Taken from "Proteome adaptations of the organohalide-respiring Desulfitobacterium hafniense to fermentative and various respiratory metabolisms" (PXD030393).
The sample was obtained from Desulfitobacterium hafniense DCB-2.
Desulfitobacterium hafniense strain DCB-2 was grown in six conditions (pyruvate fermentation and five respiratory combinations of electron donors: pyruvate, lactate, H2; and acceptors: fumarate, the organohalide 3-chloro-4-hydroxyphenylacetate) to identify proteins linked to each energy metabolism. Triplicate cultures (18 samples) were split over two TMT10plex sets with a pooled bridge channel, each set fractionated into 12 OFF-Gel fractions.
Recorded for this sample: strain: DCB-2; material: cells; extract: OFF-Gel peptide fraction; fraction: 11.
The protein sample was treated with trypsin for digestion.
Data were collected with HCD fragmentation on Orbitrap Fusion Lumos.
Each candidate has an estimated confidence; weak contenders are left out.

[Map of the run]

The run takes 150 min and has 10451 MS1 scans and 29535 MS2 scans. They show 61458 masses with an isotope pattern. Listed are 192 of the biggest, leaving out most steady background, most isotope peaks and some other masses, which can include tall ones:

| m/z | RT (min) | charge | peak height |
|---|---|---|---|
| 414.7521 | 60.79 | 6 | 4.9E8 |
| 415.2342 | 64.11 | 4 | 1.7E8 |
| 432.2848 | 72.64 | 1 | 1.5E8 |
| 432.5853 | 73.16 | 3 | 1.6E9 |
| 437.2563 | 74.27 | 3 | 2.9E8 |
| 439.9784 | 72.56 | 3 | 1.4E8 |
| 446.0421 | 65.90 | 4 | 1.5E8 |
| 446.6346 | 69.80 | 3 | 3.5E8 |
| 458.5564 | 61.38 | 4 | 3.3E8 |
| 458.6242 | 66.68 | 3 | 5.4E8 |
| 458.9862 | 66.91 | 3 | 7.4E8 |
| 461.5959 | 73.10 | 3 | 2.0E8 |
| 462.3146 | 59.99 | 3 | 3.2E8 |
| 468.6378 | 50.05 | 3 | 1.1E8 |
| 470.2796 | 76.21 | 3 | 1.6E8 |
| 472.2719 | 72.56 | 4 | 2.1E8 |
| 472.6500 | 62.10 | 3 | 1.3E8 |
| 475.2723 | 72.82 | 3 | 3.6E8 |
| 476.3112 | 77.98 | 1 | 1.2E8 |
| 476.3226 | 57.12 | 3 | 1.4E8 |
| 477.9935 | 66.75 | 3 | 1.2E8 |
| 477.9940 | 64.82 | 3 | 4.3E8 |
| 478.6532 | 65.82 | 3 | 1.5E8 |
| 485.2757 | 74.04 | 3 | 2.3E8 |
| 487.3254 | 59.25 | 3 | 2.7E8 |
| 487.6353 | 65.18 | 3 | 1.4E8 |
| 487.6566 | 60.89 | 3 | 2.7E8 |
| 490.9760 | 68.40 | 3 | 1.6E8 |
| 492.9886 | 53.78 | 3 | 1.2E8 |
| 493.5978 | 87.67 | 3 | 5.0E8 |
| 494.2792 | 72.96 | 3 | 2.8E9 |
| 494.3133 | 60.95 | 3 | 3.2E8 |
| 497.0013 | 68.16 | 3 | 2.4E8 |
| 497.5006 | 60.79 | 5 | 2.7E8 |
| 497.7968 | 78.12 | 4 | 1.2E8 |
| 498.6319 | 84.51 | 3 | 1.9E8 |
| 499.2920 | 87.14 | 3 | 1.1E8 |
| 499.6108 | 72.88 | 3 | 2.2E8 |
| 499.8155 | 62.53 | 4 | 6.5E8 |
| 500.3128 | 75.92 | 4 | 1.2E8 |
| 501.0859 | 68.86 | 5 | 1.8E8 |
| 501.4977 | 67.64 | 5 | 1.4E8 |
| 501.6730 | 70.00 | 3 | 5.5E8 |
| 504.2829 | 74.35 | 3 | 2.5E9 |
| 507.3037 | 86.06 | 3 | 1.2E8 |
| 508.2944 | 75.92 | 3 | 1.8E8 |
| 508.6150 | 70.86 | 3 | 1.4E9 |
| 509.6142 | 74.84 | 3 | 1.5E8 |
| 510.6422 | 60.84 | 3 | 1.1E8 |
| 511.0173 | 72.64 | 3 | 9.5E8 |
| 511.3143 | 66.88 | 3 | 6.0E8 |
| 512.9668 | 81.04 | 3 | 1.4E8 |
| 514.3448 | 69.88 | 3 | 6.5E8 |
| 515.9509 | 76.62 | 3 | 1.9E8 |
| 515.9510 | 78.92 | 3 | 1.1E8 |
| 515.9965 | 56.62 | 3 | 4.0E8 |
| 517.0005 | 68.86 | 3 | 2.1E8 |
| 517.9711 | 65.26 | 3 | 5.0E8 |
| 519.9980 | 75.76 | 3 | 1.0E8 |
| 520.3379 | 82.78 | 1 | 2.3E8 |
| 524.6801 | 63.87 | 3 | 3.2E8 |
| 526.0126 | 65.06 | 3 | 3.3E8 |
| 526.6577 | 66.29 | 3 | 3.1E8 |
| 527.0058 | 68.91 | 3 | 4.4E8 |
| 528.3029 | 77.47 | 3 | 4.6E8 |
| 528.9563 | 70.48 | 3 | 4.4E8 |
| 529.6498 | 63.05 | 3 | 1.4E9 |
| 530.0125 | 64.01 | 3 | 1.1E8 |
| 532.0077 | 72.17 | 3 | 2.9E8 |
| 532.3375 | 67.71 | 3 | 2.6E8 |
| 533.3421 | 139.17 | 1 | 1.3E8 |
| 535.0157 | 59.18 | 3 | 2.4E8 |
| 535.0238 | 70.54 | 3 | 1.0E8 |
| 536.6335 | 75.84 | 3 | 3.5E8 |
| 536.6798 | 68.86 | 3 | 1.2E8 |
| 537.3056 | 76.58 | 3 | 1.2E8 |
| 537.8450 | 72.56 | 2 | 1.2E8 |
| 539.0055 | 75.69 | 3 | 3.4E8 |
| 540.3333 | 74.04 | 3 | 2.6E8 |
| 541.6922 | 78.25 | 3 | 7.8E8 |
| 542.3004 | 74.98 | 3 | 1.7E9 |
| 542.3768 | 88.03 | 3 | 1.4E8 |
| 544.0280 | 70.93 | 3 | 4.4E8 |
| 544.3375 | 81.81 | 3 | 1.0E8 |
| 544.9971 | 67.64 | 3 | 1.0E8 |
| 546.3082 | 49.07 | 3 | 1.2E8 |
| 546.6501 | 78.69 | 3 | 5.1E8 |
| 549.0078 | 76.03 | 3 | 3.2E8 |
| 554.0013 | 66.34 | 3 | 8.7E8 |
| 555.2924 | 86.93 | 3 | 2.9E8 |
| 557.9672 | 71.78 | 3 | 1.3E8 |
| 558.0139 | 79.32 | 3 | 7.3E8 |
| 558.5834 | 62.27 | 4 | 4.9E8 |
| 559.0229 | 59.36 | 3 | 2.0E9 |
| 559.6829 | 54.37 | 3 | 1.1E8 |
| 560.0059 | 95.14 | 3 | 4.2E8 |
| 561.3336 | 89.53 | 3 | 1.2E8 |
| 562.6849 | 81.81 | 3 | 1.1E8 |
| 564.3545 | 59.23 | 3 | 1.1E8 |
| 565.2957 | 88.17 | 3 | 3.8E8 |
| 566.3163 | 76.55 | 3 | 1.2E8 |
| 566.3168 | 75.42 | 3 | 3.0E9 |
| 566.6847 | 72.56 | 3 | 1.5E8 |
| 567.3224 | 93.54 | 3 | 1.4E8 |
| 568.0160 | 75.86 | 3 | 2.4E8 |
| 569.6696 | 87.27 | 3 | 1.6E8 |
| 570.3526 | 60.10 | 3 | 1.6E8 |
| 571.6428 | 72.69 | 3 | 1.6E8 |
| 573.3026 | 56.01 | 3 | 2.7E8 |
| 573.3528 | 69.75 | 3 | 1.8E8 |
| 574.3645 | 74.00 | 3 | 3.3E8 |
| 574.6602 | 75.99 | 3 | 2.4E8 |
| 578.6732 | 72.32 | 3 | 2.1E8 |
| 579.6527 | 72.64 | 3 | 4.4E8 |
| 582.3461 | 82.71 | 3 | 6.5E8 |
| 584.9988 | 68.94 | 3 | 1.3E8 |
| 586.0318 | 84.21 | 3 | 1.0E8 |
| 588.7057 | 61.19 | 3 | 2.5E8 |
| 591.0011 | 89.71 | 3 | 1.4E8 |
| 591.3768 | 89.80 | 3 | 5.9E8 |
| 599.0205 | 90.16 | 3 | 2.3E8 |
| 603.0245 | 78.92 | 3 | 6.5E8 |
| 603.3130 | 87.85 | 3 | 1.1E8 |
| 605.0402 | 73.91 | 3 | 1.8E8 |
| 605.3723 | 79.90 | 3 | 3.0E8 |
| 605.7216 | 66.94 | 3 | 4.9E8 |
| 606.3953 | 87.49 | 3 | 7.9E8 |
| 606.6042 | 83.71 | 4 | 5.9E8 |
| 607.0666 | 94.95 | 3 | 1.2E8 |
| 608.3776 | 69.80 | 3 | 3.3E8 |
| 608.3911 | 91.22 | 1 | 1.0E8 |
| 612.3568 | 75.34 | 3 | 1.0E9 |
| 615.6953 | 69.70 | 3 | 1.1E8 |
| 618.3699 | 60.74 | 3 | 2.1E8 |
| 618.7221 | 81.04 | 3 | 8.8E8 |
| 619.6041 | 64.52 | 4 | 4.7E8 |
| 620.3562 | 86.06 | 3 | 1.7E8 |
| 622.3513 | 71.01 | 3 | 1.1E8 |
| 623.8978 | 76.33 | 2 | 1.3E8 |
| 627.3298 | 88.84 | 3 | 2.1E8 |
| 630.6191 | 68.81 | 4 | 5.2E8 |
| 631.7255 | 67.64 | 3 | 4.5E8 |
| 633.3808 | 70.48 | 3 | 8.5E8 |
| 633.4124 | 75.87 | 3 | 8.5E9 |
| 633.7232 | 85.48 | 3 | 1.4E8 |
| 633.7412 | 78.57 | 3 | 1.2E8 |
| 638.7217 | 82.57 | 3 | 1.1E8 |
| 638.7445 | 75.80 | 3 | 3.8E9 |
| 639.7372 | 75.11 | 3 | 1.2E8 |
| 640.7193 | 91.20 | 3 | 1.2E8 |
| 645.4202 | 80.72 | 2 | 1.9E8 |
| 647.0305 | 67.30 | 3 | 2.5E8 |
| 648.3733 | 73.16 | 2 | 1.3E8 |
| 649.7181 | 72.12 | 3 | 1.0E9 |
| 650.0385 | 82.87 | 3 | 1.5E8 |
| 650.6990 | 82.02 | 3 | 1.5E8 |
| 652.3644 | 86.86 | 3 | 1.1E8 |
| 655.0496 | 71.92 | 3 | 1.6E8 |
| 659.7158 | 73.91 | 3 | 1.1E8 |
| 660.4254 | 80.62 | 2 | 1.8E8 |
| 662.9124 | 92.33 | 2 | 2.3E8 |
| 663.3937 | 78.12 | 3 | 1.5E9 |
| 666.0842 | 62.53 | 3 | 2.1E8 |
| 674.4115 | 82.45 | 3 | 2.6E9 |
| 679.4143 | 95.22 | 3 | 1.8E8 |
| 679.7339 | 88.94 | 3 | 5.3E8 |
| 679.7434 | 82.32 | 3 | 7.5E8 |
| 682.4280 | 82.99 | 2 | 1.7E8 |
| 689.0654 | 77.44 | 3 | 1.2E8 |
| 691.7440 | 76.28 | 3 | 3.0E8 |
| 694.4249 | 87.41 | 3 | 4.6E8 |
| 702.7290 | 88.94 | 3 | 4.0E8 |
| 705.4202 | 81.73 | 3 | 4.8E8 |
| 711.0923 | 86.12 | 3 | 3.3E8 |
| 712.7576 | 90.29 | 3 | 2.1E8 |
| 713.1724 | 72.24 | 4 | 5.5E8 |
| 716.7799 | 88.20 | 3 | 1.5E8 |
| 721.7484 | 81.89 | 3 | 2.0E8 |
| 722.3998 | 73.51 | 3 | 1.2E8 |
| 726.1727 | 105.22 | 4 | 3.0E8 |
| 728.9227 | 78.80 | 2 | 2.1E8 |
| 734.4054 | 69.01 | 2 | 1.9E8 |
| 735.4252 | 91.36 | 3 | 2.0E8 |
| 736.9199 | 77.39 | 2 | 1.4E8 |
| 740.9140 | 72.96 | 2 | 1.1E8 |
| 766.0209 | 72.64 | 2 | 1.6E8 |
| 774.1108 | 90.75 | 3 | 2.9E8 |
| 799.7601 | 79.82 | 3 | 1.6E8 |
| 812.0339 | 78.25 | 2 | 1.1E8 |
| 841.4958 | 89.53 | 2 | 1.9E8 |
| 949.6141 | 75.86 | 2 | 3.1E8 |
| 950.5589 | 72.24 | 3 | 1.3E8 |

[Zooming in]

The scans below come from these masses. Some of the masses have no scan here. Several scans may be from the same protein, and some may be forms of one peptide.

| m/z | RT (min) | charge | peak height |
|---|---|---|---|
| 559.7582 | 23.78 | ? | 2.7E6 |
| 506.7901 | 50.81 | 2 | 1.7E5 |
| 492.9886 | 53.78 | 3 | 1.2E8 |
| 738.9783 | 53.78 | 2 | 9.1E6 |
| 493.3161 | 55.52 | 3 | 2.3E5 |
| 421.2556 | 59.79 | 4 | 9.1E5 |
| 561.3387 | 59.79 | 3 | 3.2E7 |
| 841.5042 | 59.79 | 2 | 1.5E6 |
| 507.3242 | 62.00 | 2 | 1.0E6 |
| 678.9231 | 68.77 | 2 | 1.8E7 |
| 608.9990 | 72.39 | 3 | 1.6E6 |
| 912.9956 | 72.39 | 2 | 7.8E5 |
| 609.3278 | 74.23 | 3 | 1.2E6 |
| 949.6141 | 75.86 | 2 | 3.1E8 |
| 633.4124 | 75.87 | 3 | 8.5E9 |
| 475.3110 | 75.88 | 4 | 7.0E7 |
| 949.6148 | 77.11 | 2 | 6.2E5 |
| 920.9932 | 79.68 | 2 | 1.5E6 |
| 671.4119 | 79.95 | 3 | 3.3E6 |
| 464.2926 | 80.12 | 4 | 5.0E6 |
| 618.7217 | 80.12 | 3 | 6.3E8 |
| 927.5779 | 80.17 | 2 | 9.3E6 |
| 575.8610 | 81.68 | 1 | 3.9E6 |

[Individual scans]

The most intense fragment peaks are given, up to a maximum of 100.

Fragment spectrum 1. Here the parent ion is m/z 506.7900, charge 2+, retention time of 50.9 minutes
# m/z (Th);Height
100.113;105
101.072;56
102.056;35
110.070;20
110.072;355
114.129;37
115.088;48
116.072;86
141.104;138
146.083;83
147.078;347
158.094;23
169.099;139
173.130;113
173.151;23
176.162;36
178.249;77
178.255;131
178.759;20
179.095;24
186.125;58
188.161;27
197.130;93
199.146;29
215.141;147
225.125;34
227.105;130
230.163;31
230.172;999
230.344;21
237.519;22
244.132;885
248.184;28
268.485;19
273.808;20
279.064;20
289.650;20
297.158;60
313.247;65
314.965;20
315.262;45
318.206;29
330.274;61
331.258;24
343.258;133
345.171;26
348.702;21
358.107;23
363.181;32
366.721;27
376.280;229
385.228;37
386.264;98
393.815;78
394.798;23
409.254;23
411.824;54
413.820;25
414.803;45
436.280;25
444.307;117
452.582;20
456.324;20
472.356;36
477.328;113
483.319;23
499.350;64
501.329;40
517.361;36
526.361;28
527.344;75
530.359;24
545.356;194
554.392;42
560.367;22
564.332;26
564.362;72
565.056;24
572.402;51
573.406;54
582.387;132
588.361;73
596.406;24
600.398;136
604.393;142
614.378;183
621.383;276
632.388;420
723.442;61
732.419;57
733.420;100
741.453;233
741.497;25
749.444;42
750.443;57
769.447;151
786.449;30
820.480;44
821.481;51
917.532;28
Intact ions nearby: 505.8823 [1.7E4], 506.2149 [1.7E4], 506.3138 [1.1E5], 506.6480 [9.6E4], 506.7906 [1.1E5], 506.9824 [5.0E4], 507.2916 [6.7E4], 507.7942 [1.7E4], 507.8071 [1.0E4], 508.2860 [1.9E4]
Fragment assignments:
y1: 147.078
y2: 244.132
b1: 343.258
b2: 444.307
b3: 545.356
b4: 632.388
b5: 769.447
b5²⁺: 385.228
y2-NH3: 227.105
y3-H2O: 363.181
b3-H2O: 527.344
b4-H2O: 614.378
a1: 315.262
a3: 517.361
a4: 604.393
a5: 741.453
Q immonium: 101.072
H immonium: 110.072
cleaved tag: 230.172
Assignment: (tmt)-LTTSHPQ (95%)

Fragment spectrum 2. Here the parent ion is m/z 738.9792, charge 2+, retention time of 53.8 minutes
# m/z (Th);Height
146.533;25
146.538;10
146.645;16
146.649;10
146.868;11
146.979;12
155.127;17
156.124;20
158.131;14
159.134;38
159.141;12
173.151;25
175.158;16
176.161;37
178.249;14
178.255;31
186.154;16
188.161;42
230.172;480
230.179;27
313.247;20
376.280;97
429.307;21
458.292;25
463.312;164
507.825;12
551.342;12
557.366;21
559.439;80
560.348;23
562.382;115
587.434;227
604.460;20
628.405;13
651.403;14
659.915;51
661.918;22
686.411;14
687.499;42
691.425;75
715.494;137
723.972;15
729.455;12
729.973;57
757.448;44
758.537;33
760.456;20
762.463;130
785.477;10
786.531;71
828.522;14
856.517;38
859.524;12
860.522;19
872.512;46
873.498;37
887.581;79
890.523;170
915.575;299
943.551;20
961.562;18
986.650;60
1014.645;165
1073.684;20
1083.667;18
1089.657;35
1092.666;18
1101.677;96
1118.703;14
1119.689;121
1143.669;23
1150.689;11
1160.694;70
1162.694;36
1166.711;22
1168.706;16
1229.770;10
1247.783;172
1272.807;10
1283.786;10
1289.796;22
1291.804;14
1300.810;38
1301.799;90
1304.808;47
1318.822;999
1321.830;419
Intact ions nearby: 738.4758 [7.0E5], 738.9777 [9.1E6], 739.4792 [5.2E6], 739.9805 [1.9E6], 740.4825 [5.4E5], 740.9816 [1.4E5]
Fragment assignments:
y1: 376.280
y2: 463.312
y3: 562.382
y4: 691.425
y5: 762.463
y6: 890.523
b1: 587.434
b2: 715.494
b3: 786.531
b4: 915.575
b4²⁺: 458.292
b5: 1014.645
b5²⁺: 507.825
b6: 1101.677
b6²⁺: 551.342
y6-H2O: 872.512
y6-NH3: 873.498
b6-H2O: 1083.667
a1: 559.439
a2: 687.499
a3: 758.537
a4: 887.581
a5: 986.650
a6: 1073.684
prec-H2O²⁺: 729.973
cleaved tag: 230.172
Assignment: (tmt)-K(tmt)QAEVSK(tmt) (98%)

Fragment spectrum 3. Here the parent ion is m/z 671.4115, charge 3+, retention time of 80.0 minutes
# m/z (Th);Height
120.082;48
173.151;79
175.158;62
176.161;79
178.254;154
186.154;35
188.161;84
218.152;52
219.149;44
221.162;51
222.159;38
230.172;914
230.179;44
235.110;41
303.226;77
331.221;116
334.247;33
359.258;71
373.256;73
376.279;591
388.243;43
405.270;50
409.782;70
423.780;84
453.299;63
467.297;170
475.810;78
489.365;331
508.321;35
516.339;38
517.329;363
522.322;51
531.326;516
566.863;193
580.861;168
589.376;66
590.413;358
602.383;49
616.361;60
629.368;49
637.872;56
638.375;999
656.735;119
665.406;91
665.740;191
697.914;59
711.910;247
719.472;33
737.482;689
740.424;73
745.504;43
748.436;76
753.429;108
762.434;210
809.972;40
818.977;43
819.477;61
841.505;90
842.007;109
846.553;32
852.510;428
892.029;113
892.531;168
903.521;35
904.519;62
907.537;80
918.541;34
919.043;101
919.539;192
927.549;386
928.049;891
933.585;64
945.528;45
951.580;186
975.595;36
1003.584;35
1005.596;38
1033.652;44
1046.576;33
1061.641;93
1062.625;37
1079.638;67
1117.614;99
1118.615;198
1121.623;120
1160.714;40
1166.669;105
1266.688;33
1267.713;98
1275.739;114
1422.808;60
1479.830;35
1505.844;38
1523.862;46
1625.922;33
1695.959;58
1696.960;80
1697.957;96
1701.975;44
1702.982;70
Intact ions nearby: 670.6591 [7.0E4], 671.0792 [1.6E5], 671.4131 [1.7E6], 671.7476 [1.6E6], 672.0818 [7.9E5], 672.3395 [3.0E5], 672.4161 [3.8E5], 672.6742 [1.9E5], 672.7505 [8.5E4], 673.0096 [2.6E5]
Fragment assignments:
y1: 376.279
y2: 489.365
y3: 590.413
y4: 737.482
y5: 852.510
y6: 951.580
y7: 1079.638
y8: 1166.669
y9: 1267.713
y11²⁺: 841.505
b1: 331.221
b2: 388.243
b3: 745.504
b3²⁺: 373.256
b4: 846.553
b4²⁺: 423.780
b5: 933.585
b5²⁺: 467.297
b6: 1061.641
b6²⁺: 531.326
b7: 1160.714
b7²⁺: 580.861
b8: 1275.739
b8²⁺: 638.375
b9: 1422.808
b9²⁺: 711.910
b10: 1523.862
b10²⁺: 762.434
b11²⁺: 818.977
y4-H2O: 719.472
b6-H2O²⁺: 522.322
b8-H2O²⁺: 629.368
b10-H2O: 1505.844
b10-H2O²⁺: 753.429
b11-H2O²⁺: 809.972
a1: 303.226
a6: 1033.652
prec-H2O³⁺: 665.406
prec-NH3³⁺: 665.740
internal GK(tmt)T: 516.339
F immonium: 120.082
cleaved tag: 230.172
b11²⁺ isotope: 819.477
y11²⁺ isotope: 842.007
Assignment: (tmt)-TGK(tmt)TSQVDFTLK(tmt) (99%)

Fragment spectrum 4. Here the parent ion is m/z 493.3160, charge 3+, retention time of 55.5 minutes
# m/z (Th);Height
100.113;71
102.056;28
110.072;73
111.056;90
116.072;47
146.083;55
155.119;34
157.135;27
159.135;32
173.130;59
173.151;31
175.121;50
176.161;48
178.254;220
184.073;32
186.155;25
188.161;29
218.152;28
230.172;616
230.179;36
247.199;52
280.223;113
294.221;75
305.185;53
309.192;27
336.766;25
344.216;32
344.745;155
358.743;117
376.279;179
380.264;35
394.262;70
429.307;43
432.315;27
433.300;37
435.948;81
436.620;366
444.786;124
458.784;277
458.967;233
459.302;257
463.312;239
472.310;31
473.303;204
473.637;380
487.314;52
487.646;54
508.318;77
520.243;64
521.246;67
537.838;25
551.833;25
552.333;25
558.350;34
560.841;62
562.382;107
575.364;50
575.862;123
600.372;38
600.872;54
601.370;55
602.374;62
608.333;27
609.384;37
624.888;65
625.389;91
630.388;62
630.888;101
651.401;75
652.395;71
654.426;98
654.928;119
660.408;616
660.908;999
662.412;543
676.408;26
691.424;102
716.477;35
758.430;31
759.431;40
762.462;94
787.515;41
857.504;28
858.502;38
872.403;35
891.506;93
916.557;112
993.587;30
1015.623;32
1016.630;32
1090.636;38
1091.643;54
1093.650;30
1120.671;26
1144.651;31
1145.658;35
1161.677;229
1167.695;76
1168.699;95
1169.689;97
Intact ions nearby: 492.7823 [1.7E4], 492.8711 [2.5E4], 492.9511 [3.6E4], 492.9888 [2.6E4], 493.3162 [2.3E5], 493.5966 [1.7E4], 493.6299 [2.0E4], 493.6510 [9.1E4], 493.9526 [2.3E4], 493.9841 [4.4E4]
Against scan 2, this peptide measures about 0.98 Da heavier. Recurring here: that scan's y1, y2, y3, y4 and y5. Shifted by that mass, divided by the ion's charge: that scan's b2 to 716.477, b3 to 787.515, b4 to 916.557, b4²⁺ to 458.784, b5 to 1015.623.
Fragment assignments:
y1: 376.279
y2: 463.312
y3: 562.382
y4: 691.424
y5: 762.462
y6: 891.506
b1²⁺: 294.221
b2: 716.477
b2²⁺: 358.743
b3: 787.515
b3²⁺: 394.262
b4: 916.557
b4²⁺: 458.784
b5: 1015.623
b5²⁺: 508.318
b6²⁺: 551.833
prec-H2O³⁺: 487.314
prec-NH3³⁺: 487.646
E immonium: 102.056
cleaved tag: 230.172
b6²⁺ isotope: 552.333
b5 isotope: 1016.630
Assignment: (tmt)-K(tmt)Q(deam)AEVSK(tmt) (99%)

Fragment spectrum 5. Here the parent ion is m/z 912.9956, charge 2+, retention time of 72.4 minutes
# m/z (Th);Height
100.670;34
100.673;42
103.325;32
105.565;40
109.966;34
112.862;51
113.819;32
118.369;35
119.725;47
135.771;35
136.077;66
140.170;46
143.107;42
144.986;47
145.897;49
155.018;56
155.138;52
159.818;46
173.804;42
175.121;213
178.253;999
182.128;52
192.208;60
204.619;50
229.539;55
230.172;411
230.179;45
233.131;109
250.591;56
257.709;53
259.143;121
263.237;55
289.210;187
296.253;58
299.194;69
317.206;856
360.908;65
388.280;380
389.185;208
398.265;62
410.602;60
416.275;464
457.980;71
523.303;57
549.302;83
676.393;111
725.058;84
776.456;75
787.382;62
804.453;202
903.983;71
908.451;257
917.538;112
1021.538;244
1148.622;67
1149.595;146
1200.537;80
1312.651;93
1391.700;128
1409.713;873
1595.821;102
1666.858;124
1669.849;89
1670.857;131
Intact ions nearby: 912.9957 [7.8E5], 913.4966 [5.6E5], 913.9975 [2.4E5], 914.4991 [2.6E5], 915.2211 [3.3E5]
Fragment assignments:
y1: 175.121
y5: 549.302
y9: 908.451
y10: 1021.538
y11: 1149.595
y12: 1312.651
y13: 1409.713
b1: 317.206
b2: 416.275
b4: 676.393
b5: 804.453
b6: 917.538
b9: 1148.622
y2-NH3: 259.143
y13-H2O: 1391.700
b2-H2O: 398.265
a1: 289.210
a2: 388.280
a5: 776.456
prec-H2O²⁺: 903.983
internal PYQ: 389.185
Y immonium: 136.077
cleaved tag: 230.172
Assignment: (tmt)-SVPYQLSSGQSSVTR (99%)

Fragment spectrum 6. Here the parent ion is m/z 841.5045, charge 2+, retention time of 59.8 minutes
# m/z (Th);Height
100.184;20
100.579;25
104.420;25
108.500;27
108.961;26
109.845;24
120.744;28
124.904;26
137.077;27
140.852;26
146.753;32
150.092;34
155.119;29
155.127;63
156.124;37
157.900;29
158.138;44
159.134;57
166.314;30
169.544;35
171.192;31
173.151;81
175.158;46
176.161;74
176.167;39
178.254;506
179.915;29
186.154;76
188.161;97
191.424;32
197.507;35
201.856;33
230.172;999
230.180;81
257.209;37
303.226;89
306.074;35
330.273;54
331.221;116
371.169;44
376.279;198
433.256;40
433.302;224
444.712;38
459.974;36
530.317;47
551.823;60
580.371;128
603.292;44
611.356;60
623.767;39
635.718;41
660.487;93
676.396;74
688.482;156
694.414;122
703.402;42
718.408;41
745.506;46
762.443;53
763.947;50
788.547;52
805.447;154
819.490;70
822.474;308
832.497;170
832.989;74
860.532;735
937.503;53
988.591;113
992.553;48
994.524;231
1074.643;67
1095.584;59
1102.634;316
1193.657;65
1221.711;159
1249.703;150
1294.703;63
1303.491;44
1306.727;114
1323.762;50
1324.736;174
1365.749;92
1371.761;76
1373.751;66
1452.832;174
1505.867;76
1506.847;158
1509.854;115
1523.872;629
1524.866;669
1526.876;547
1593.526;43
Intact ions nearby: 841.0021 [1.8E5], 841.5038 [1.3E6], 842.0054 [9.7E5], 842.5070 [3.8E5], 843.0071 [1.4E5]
Fragment assignments:
y1: 376.279
y2: 433.302
y3: 580.371
y4: 694.414
y5: 822.474
y6: 937.503
y7: 994.524
y8²⁺: 676.396
b1: 331.221
b2: 688.482
b3: 745.506
b4: 860.532
b5: 988.591
b6: 1102.634
b6²⁺: 551.823
b7: 1249.703
b8: 1306.727
y5-NH3: 805.447
a1: 303.226
a2: 660.487
a6: 1074.643
a7: 1221.711
prec-H2O²⁺: 832.497
prec-NH3²⁺: 832.989
internal K(tmt)GD: 530.317
cleaved tag: 230.172
Assignment: (tmt)-TK(tmt)GDQNFGK(tmt) (99%)

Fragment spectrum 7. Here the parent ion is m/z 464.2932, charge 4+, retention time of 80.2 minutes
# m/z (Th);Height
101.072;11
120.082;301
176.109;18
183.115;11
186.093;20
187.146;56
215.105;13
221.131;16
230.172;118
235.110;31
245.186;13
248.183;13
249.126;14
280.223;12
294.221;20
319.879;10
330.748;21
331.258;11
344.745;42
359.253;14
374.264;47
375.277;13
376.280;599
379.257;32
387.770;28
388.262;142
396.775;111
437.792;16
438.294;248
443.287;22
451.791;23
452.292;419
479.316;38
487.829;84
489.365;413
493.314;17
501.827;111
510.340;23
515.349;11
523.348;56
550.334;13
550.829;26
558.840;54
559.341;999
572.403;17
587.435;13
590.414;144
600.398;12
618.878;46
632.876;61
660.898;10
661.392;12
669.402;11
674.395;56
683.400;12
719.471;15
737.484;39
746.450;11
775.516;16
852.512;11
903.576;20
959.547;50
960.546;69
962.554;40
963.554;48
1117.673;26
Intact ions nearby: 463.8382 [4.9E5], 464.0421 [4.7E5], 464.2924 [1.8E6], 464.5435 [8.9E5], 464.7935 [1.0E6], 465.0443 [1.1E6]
Against scan 3, this peptide measures about 158.07 Da lighter. The peaks in common include scan 3's y1, y2, y3, y4 and y5. Moved by the same mass, divided by the ion's charge: that scan's b3 to 587.435 (b1 here), b3²⁺ to 294.221 (b1²⁺ here), b4²⁺ to 344.745 (b2²⁺ here), b5 to 775.516 (b3 here), b5²⁺ to 388.262 (b3²⁺ here).
Fragment assignments:
y1: 376.280
y2: 489.365
y2²⁺: 245.186
y3: 590.414
y4: 737.484
y5: 852.512
b1: 587.435
b1²⁺: 294.221
b2²⁺: 344.745
b3: 775.516
b3²⁺: 388.262
b4: 903.576
b4²⁺: 452.292
b5²⁺: 501.827
b6: 1117.673
b6²⁺: 559.341
b7²⁺: 632.876
b8²⁺: 683.400
y1-NH3: 359.253
y3-H2O: 572.403
y4-H2O: 719.471
b3-H2O²⁺: 379.257
b4-H2O²⁺: 443.287
b5-NH3²⁺: 493.314
b6-H2O²⁺: 550.334
b6-NH3²⁺: 550.829
b8-H2O²⁺: 674.395
internal VD: 215.105
internal FT-CO: 221.131
internal FT: 249.126
Q immonium: 101.072
F immonium: 120.082
cleaved tag: 230.172
Assignment: (tmt)-K(tmt)TSQVDFTLK(tmt) (99%)

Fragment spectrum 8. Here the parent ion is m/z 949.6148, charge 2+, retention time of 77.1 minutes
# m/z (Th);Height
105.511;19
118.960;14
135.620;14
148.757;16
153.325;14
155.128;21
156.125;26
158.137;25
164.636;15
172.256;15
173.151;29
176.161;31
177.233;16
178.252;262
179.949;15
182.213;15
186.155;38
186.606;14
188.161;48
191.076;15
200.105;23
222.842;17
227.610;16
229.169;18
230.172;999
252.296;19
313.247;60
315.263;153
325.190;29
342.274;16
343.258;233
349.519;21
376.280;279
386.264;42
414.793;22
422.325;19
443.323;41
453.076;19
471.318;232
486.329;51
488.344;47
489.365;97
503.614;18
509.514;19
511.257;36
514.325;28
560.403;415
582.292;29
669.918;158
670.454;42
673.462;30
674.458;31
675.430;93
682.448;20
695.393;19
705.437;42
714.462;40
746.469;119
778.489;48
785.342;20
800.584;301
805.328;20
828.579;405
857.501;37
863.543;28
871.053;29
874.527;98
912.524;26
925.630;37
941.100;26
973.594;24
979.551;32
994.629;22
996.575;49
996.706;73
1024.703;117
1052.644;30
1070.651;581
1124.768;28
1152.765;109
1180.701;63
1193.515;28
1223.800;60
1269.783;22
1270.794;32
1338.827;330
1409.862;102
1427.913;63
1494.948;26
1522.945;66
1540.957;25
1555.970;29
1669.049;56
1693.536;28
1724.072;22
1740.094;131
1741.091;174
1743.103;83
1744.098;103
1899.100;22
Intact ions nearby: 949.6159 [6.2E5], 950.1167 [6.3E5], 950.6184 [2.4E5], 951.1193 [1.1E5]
Fragment assignments:
y1: 376.280
y2: 489.365
y3: 560.403
y4: 675.430
y5: 746.469
y6: 874.527
y7: 973.594
y8: 1070.651
y9: 1427.913
y9²⁺: 714.462
y10: 1555.970
y10²⁺: 778.489
b1: 343.258
b2: 471.318
b3: 828.579
b4: 925.630
b5: 1024.703
b6: 1152.765
b7: 1223.800
b8: 1338.827
b8²⁺: 669.918
b9: 1409.862
b9²⁺: 705.437
b10: 1522.945
y6-NH3: 857.501
y8-H2O: 1052.644
a1: 315.263
a2: 443.323
a3: 800.584
a5: 996.706
a6: 1124.768
a10: 1494.948
prec-NH3²⁺: 941.100
internal QA: 200.105
internal PVQ: 325.190
internal QK(tmt): 486.329
internal PVQAD: 511.257
internal PVQADA: 582.292
internal QK(tmt)PV: 682.448
cleaved tag: 230.172
Assignment: (tmt)-IQK(tmt)PVQADALK(tmt) (99%)

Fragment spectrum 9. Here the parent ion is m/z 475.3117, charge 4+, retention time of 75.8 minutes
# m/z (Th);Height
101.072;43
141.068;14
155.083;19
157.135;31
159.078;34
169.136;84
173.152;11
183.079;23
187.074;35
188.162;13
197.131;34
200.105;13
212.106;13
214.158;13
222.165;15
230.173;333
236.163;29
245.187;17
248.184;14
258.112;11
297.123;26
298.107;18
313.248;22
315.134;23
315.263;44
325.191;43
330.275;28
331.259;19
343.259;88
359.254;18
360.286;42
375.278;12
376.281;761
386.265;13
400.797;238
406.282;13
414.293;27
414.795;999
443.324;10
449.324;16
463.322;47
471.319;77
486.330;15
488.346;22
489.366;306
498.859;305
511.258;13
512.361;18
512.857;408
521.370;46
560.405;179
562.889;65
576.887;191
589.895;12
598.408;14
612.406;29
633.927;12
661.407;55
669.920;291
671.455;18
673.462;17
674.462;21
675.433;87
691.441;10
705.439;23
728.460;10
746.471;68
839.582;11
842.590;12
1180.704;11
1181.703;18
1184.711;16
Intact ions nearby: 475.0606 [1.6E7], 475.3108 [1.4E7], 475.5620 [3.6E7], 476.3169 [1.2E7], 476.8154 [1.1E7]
Same neutral mass as scan 8, in a different charge state. Shared peaks include that scan's b2, b8²⁺, b9²⁺, y1, y2, y3, y4 and y5.
Fragment assignments:
y1: 376.281
y2: 489.366
y2²⁺: 245.187
y3: 560.405
y4: 675.433
y5: 746.471
b1: 343.259
b2: 471.319
b3²⁺: 414.795
b4²⁺: 463.322
b5²⁺: 512.857
b6²⁺: 576.887
b7²⁺: 612.406
b8²⁺: 669.920
b9²⁺: 705.439
y1-NH3: 359.254
y5-H2O: 728.460
b3-NH3²⁺: 406.282
b8-NH3²⁺: 661.407
a1: 315.263
a2: 443.324
internal AD-CO: 159.078
internal PV-CO: 169.136
internal AD: 187.074
internal PV: 197.131
internal QA: 200.105
internal ADA: 258.112
internal QAD: 315.134
internal PVQ: 325.191
internal QK(tmt): 486.330
internal PVQAD: 511.258
Q immonium: 101.072
cleaved tag: 230.173
Assignment: (tmt)-IQK(tmt)PVQADALK(tmt) (99%)

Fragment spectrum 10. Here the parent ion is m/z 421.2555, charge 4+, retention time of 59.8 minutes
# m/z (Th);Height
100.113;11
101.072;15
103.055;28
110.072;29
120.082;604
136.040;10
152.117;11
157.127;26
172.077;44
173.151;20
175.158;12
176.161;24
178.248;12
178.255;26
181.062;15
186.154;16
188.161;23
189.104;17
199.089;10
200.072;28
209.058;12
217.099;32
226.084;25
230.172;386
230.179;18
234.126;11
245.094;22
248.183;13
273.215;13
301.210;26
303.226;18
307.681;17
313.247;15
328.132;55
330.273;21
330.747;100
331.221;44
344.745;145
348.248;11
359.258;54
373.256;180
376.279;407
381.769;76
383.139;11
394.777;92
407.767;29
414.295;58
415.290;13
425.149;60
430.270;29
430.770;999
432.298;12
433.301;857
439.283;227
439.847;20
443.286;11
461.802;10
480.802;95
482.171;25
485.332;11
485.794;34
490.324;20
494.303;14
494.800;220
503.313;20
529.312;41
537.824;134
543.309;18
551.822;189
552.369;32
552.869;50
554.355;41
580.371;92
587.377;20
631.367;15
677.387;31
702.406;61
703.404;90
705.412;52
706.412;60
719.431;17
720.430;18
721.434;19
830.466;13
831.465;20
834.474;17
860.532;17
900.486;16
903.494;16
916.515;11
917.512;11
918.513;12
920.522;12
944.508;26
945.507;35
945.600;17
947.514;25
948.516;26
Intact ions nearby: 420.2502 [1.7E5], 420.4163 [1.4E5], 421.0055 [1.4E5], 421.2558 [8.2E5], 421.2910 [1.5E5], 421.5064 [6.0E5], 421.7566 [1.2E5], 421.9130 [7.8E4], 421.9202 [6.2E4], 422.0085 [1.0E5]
Same neutral mass as scan 6, at another charge and at about the same time. The peaks in common include scan 6's b1, b4, b6²⁺, y1, y2 and y3.
Fragment assignments:
y1: 376.279
y2: 433.301
y3: 580.371
b1: 331.221
b2²⁺: 344.745
b3²⁺: 373.256
b4: 860.532
b4²⁺: 430.770
b5²⁺: 494.800
b6²⁺: 551.822
y2-H2O: 415.290
y4-NH3: 677.387
b5-H2O²⁺: 485.794
b6-NH3²⁺: 543.309
a1: 303.226
Q immonium: 101.072
F immonium: 120.082
cleaved tag: 230.172
Assignment: (tmt)-TK(tmt)GDQNFGK(tmt) (99%)

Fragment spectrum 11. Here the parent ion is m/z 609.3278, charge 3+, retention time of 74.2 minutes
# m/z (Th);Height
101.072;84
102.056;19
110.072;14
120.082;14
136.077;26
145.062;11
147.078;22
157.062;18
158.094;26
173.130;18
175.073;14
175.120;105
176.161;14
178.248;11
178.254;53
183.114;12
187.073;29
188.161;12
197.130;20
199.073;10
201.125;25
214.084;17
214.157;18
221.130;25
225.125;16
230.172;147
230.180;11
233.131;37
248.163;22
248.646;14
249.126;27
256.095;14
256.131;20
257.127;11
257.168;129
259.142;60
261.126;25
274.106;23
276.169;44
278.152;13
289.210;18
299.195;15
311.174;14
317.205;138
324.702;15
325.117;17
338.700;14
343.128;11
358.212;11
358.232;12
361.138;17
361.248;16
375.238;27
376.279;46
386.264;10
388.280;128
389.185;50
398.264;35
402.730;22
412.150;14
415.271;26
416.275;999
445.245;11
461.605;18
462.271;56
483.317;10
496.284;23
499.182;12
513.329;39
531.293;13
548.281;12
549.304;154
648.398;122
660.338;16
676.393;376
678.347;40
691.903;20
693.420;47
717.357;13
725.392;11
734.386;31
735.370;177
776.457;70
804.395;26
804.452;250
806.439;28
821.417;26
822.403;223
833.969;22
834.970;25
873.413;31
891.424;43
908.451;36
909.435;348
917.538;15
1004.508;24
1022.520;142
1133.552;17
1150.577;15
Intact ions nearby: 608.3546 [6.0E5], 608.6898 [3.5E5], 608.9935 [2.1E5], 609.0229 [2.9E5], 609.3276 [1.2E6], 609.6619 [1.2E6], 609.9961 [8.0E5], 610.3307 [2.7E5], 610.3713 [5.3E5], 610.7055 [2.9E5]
Relative to scan 5, the neutral mass is about 0.98 Da heavier. Shared peaks include scan 5's b1, b2, b4, b5, b6, y1 and y5. Shifted by that mass: scan 5's y9 to 909.435, y10 to 1022.520, y11 to 1150.577.
Fragment assignments:
y1: 175.120
y2: 276.169
y3: 375.238
y4: 462.271
y5: 549.304
y6: 678.347
y7: 735.370
y8: 822.403
y9: 909.435
y10: 1022.520
y11: 1150.577
b1: 317.205
b2: 416.275
b3: 513.329
b4: 676.393
b5: 804.452
b6: 917.538
y1-NH3: 158.094
y2-NH3: 259.142
y3-NH3: 358.212
y4-NH3: 445.245
y5-H2O: 531.293
y6-H2O: 660.338
y7-H2O: 717.357
y8-H2O: 804.395
y9-H2O: 891.424
y10-H2O: 1004.508
y11-NH3: 1133.552
b2-H2O: 398.264
a1: 289.210
a2: 388.280
a4: 648.398
a5: 776.457
internal SG: 145.062
internal SS-CO: 147.078
internal SS-H2O: 157.062
internal LS-CO: 173.130
internal SS: 175.073
internal LS-H2O: 183.114
internal GQ(deam): 187.073
internal VP: 197.130
internal LS: 201.125
internal PY-CO: 233.131
internal SGQ(deam)-H2O: 256.095
internal PY: 261.126
internal SGQ(deam): 274.106
internal SSGQ(deam): 361.138
internal PYQ: 389.185
Q immonium: 101.072
Y immonium: 136.077
cleaved tag: 230.172
Assignment: (tmt)-SVPYQLSSGQ(deam)SSVTR (99%)

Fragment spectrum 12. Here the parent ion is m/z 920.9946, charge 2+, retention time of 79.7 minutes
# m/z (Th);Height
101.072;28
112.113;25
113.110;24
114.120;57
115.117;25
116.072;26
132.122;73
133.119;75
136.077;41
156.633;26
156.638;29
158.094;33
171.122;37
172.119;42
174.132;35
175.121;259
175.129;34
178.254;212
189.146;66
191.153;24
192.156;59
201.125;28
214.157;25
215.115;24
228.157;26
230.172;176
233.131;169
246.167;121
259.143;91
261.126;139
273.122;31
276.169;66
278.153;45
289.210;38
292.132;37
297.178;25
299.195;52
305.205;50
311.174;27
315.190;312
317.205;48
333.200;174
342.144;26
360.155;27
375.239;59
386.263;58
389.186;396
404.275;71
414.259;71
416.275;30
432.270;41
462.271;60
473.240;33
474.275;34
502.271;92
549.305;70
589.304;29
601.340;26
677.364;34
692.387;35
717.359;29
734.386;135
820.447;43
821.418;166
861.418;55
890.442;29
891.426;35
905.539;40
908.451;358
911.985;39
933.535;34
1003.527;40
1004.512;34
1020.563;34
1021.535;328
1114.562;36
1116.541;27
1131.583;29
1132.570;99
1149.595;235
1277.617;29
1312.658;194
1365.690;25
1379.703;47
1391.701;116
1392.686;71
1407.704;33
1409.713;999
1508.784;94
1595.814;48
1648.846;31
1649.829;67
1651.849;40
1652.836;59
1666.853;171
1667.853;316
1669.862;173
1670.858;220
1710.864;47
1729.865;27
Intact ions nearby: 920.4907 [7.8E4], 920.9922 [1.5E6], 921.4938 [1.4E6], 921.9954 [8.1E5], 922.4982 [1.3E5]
Fragment assignments: -
Assignment: unknown

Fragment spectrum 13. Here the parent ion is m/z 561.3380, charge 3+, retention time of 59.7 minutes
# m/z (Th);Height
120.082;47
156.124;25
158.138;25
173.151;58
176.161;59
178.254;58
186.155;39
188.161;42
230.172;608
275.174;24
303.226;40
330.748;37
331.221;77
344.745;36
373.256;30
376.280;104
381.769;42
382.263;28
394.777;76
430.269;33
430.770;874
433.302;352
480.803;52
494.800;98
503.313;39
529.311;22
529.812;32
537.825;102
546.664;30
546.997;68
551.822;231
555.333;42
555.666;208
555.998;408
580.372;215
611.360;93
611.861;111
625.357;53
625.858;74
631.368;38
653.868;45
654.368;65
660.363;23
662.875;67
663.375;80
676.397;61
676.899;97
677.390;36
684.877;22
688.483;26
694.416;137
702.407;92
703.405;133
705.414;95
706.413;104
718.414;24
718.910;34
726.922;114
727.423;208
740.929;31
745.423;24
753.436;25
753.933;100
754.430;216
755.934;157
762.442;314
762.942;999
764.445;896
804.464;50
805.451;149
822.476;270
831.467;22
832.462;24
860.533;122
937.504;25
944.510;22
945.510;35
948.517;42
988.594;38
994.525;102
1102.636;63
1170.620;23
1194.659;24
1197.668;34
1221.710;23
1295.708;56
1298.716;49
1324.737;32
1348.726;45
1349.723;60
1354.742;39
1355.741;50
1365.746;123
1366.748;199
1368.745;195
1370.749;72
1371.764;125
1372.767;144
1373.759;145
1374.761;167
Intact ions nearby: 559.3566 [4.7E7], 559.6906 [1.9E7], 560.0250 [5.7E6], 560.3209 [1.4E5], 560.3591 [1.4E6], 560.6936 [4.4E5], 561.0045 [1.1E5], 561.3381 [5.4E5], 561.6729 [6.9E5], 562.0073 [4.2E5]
The same neutral mass as scan 10, in a different charge state and at about the same time. Recurring here: scan 10's b3²⁺, b4, b4²⁺, b5²⁺, b6²⁺, y1, y2 and y3.
Fragment assignments:
y1: 376.280
y2: 433.302
y3: 580.372
y4: 694.416
y5: 822.476
y6: 937.504
y7: 994.525
y8²⁺: 676.397
b1: 331.221
b2: 688.483
b2²⁺: 344.745
b3²⁺: 373.256
b4: 860.533
b4²⁺: 430.770
b5: 988.594
b5²⁺: 494.800
b6: 1102.636
b6²⁺: 551.822
b7²⁺: 625.357
b8²⁺: 653.868
y4-NH3: 677.390
y5-NH3: 805.451
a1: 303.226
prec-H2O³⁺: 555.333
prec-NH3³⁺: 555.666
F immonium: 120.082
cleaved tag: 230.172
prec-NH3³⁺ isotope: 555.998
b7²⁺ isotope: 625.858
b8²⁺ isotope: 654.368
y8²⁺ isotope: 676.899
Assignment: (tmt)-TK(tmt)GDQNFGK(tmt) (99%)

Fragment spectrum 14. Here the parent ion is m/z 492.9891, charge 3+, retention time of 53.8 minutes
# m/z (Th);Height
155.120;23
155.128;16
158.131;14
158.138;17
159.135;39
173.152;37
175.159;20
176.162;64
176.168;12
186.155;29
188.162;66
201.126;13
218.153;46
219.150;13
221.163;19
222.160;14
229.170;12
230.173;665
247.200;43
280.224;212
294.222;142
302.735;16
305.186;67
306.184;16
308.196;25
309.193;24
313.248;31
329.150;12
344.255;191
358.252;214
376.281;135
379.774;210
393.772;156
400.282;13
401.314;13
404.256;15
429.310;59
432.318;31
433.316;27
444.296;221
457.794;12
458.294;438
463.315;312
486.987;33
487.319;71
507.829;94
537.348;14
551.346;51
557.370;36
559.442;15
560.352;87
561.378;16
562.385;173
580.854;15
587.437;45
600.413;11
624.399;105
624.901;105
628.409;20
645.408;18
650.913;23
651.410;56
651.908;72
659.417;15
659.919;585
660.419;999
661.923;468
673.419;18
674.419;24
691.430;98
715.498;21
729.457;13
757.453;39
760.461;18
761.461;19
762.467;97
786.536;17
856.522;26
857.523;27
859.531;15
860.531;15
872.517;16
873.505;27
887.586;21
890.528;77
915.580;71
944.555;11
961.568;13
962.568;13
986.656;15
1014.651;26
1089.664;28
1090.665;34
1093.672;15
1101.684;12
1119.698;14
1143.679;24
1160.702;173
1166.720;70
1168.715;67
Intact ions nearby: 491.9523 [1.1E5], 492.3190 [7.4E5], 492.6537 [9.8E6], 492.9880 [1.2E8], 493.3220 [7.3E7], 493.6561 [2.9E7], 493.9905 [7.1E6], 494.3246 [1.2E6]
The same neutral mass as scan 2, in a different charge state and at about the same time. Shared peaks include that scan's b6, b6²⁺, y1, y2, y3, y4, y5 and y6.
Fragment assignments:
y1: 376.281
y2: 463.315
y3: 562.385
y4: 691.430
y5: 762.467
y6: 890.528
b1: 587.437
b1²⁺: 294.222
b2: 715.498
b2²⁺: 358.252
b3: 786.536
b3²⁺: 393.772
b4: 915.580
b4²⁺: 458.294
b5: 1014.651
b5²⁺: 507.829
b6: 1101.684
b6²⁺: 551.346
y4-H2O: 673.419
y6-H2O: 872.517
y6-NH3: 873.505
a1: 559.442
a4: 887.586
a5: 986.656
prec-H2O³⁺: 486.987
prec-NH3³⁺: 487.319
internal QAE: 329.150
cleaved tag: 230.173
Assignment: (tmt)-K(tmt)QAEVSK(tmt) (99%)

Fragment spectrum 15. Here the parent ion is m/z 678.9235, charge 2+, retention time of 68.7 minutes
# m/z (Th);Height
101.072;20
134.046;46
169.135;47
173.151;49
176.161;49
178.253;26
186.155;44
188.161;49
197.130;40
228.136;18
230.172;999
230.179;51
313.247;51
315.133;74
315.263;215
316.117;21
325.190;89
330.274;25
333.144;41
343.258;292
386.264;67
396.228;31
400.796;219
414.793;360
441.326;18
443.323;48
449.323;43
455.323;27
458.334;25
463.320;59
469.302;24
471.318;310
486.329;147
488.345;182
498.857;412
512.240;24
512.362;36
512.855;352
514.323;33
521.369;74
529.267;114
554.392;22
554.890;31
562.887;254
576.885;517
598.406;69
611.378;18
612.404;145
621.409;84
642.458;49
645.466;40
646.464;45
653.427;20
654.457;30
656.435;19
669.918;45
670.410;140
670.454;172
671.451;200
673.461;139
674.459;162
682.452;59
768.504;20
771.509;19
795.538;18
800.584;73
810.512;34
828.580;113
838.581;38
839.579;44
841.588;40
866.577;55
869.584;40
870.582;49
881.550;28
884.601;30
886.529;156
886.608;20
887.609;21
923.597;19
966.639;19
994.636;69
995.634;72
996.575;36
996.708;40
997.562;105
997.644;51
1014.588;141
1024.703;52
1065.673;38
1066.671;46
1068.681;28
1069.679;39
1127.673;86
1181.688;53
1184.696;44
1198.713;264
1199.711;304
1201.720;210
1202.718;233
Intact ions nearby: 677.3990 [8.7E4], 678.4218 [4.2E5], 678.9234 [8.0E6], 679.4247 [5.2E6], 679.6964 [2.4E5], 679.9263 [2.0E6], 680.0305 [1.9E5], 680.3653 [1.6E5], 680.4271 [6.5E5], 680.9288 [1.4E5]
Compared with scan 8, the neutral mass is about 541.38 Da lighter. The peaks in common include scan 8's b1, b2, b3 and b5. Moved by the same mass: scan 8's y4 to 134.046 (y1 here), y6 to 333.144 (y3 here), y8 to 529.267 (y5 here), y9 to 886.529 (y6 here), y10 to 1014.588 (y7 here).
Fragment assignments:
y1: 134.046
y3: 333.144
y5: 529.267
y6: 886.529
y7: 1014.588
b1: 343.258
b2: 471.318
b3: 828.580
b4²⁺: 463.320
b5: 1024.703
b5²⁺: 512.855
b6²⁺: 576.885
b7²⁺: 612.404
y3-H2O: 315.133
y3-NH3: 316.117
y5-NH3: 512.240
y7-H2O: 996.575
y7-NH3: 997.562
a1: 315.263
a2: 443.323
a3: 800.584
a5: 996.708
prec-H2O²⁺: 669.918
prec-NH3²⁺: 670.410
internal PVQ: 325.190
internal PVQA: 396.228
internal K(tmt)PV: 554.392
internal QK(tmt)PV: 682.452
Q immonium: 101.072
cleaved tag: 230.172
Assignment: (tmt)-IQK(tmt)PVQAD (99%)

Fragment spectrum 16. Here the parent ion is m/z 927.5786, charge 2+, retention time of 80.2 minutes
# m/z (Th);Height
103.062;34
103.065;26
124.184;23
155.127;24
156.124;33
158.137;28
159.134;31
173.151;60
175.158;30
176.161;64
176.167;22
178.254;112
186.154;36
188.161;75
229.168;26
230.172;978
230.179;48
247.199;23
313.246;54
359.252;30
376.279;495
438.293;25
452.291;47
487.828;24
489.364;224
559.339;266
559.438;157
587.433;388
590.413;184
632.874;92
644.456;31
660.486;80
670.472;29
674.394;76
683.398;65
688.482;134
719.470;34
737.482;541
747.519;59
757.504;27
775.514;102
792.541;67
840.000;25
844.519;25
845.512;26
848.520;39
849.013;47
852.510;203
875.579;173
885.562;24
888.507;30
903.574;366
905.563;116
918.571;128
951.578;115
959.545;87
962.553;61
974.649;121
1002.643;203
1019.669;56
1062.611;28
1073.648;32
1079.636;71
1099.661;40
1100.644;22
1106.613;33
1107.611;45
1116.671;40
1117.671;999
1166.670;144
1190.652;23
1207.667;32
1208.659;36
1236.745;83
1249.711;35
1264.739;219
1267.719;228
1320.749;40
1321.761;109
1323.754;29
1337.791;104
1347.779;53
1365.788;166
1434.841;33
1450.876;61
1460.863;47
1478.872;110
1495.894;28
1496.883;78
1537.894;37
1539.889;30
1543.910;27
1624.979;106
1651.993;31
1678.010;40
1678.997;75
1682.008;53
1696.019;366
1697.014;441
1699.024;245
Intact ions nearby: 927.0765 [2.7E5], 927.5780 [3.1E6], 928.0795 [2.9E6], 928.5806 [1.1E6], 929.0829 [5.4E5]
Same neutral mass as scan 7, in a different charge state and at about the same time. The peaks in common include scan 7's b6²⁺, b7²⁺, b8²⁺, y1, y2, y3, y4 and y5.
Fragment assignments:
y1: 376.279
y2: 489.364
y3: 590.413
y4: 737.482
y5: 852.510
y6: 951.578
y7: 1079.636
y8: 1166.670
y9: 1267.719
b1: 587.433
b2: 688.482
b3: 775.514
b4: 903.574
b5: 1002.643
b6: 1117.671
b6²⁺: 559.339
b7: 1264.739
b7²⁺: 632.874
b8: 1365.788
b8²⁺: 683.398
b9: 1478.872
y1-NH3: 359.252
y4-H2O: 719.470
y7-NH3: 1062.611
y9-H2O: 1249.711
b2-H2O: 670.472
b3-H2O: 757.504
b4-H2O: 885.562
b6-H2O: 1099.661
b6-NH3: 1100.644
b8-H2O: 1347.779
b8-H2O²⁺: 674.394
b9-H2O: 1460.863
a1: 559.438
a2: 660.486
a3: 747.519
a4: 875.579
a5: 974.649
a7: 1236.745
a8: 1337.791
a9: 1450.876
prec-H2O²⁺: 918.571
cleaved tag: 230.172
Assignment: (tmt)-K(tmt)TSQVDFTLK(tmt) (99%)

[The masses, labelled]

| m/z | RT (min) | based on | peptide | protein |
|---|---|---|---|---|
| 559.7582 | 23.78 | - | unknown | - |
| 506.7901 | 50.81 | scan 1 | (tmt)-LTTSHPQ | Putative cell wall binding repeat 2-containing protein (B8FWI6) |
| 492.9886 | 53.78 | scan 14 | (tmt)-K(tmt)QAEVSK(tmt) | Putative cell wall binding repeat 2-containing protein (B8FWI6) |
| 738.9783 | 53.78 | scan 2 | (tmt)-K(tmt)QAEVSK(tmt) | Putative cell wall binding repeat 2-containing protein (B8FWI6) |
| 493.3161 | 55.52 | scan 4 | (tmt)-K(tmt)Q(deam)AEVSK(tmt) | Putative cell wall binding repeat 2-containing protein (B8FWI6) |
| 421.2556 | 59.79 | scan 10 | (tmt)-TK(tmt)GDQNFGK(tmt) | Putative cell wall binding repeat 2-containing protein (B8FWI6) |
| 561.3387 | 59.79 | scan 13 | (tmt)-TK(tmt)GDQNFGK(tmt) | Putative cell wall binding repeat 2-containing protein (B8FWI6) |
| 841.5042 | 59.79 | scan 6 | (tmt)-TK(tmt)GDQNFGK(tmt) | Putative cell wall binding repeat 2-containing protein (B8FWI6) |
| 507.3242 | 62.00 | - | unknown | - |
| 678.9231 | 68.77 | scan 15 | (tmt)-IQK(tmt)PVQAD | Putative cell wall binding repeat 2-containing protein (B8FWI6) |
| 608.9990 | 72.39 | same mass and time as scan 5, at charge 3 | (tmt)-SVPYQLSSGQSSVTR | Putative cell wall binding repeat 2-containing protein (B8FWI6) |
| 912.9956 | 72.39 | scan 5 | (tmt)-SVPYQLSSGQSSVTR | Putative cell wall binding repeat 2-containing protein (B8FWI6) |
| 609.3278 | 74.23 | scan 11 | (tmt)-SVPYQLSSGQ(deam)SSVTR | Putative cell wall binding repeat 2-containing protein (B8FWI6) |
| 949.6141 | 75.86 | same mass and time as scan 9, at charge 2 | (tmt)-IQK(tmt)PVQADALK(tmt) | Putative cell wall binding repeat 2-containing protein (B8FWI6) |
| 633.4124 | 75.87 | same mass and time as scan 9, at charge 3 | (tmt)-IQK(tmt)PVQADALK(tmt) | Putative cell wall binding repeat 2-containing protein (B8FWI6) |
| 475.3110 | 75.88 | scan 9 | (tmt)-IQK(tmt)PVQADALK(tmt) | Putative cell wall binding repeat 2-containing protein (B8FWI6) |
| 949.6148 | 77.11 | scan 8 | (tmt)-IQK(tmt)PVQADALK(tmt) | Putative cell wall binding repeat 2-containing protein (B8FWI6) |
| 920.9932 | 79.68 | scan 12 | unknown | - |
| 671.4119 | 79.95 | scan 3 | (tmt)-TGK(tmt)TSQVDFTLK(tmt) | Putative cell wall binding repeat 2-containing protein (B8FWI6) |
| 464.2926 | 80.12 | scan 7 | (tmt)-K(tmt)TSQVDFTLK(tmt) | Putative cell wall binding repeat 2-containing protein (B8FWI6) |
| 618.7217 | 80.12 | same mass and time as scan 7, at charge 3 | (tmt)-K(tmt)TSQVDFTLK(tmt) | Putative cell wall binding repeat 2-containing protein (B8FWI6) |
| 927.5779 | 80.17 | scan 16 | (tmt)-K(tmt)TSQVDFTLK(tmt) | Putative cell wall binding repeat 2-containing protein (B8FWI6) |
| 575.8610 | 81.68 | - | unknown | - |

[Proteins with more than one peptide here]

- Scans 1, 2, 3, 4, 5, 6, 7, 8, 9, 10, 11, 13, 14, 15 and 16: 8 peptides of Putative cell wall binding repeat 2-containing protein (Dhaf_4483, B8FWI6). These scans cover residues 555-570, 610-628, 689-703 and 722-732 of its 1135 residues.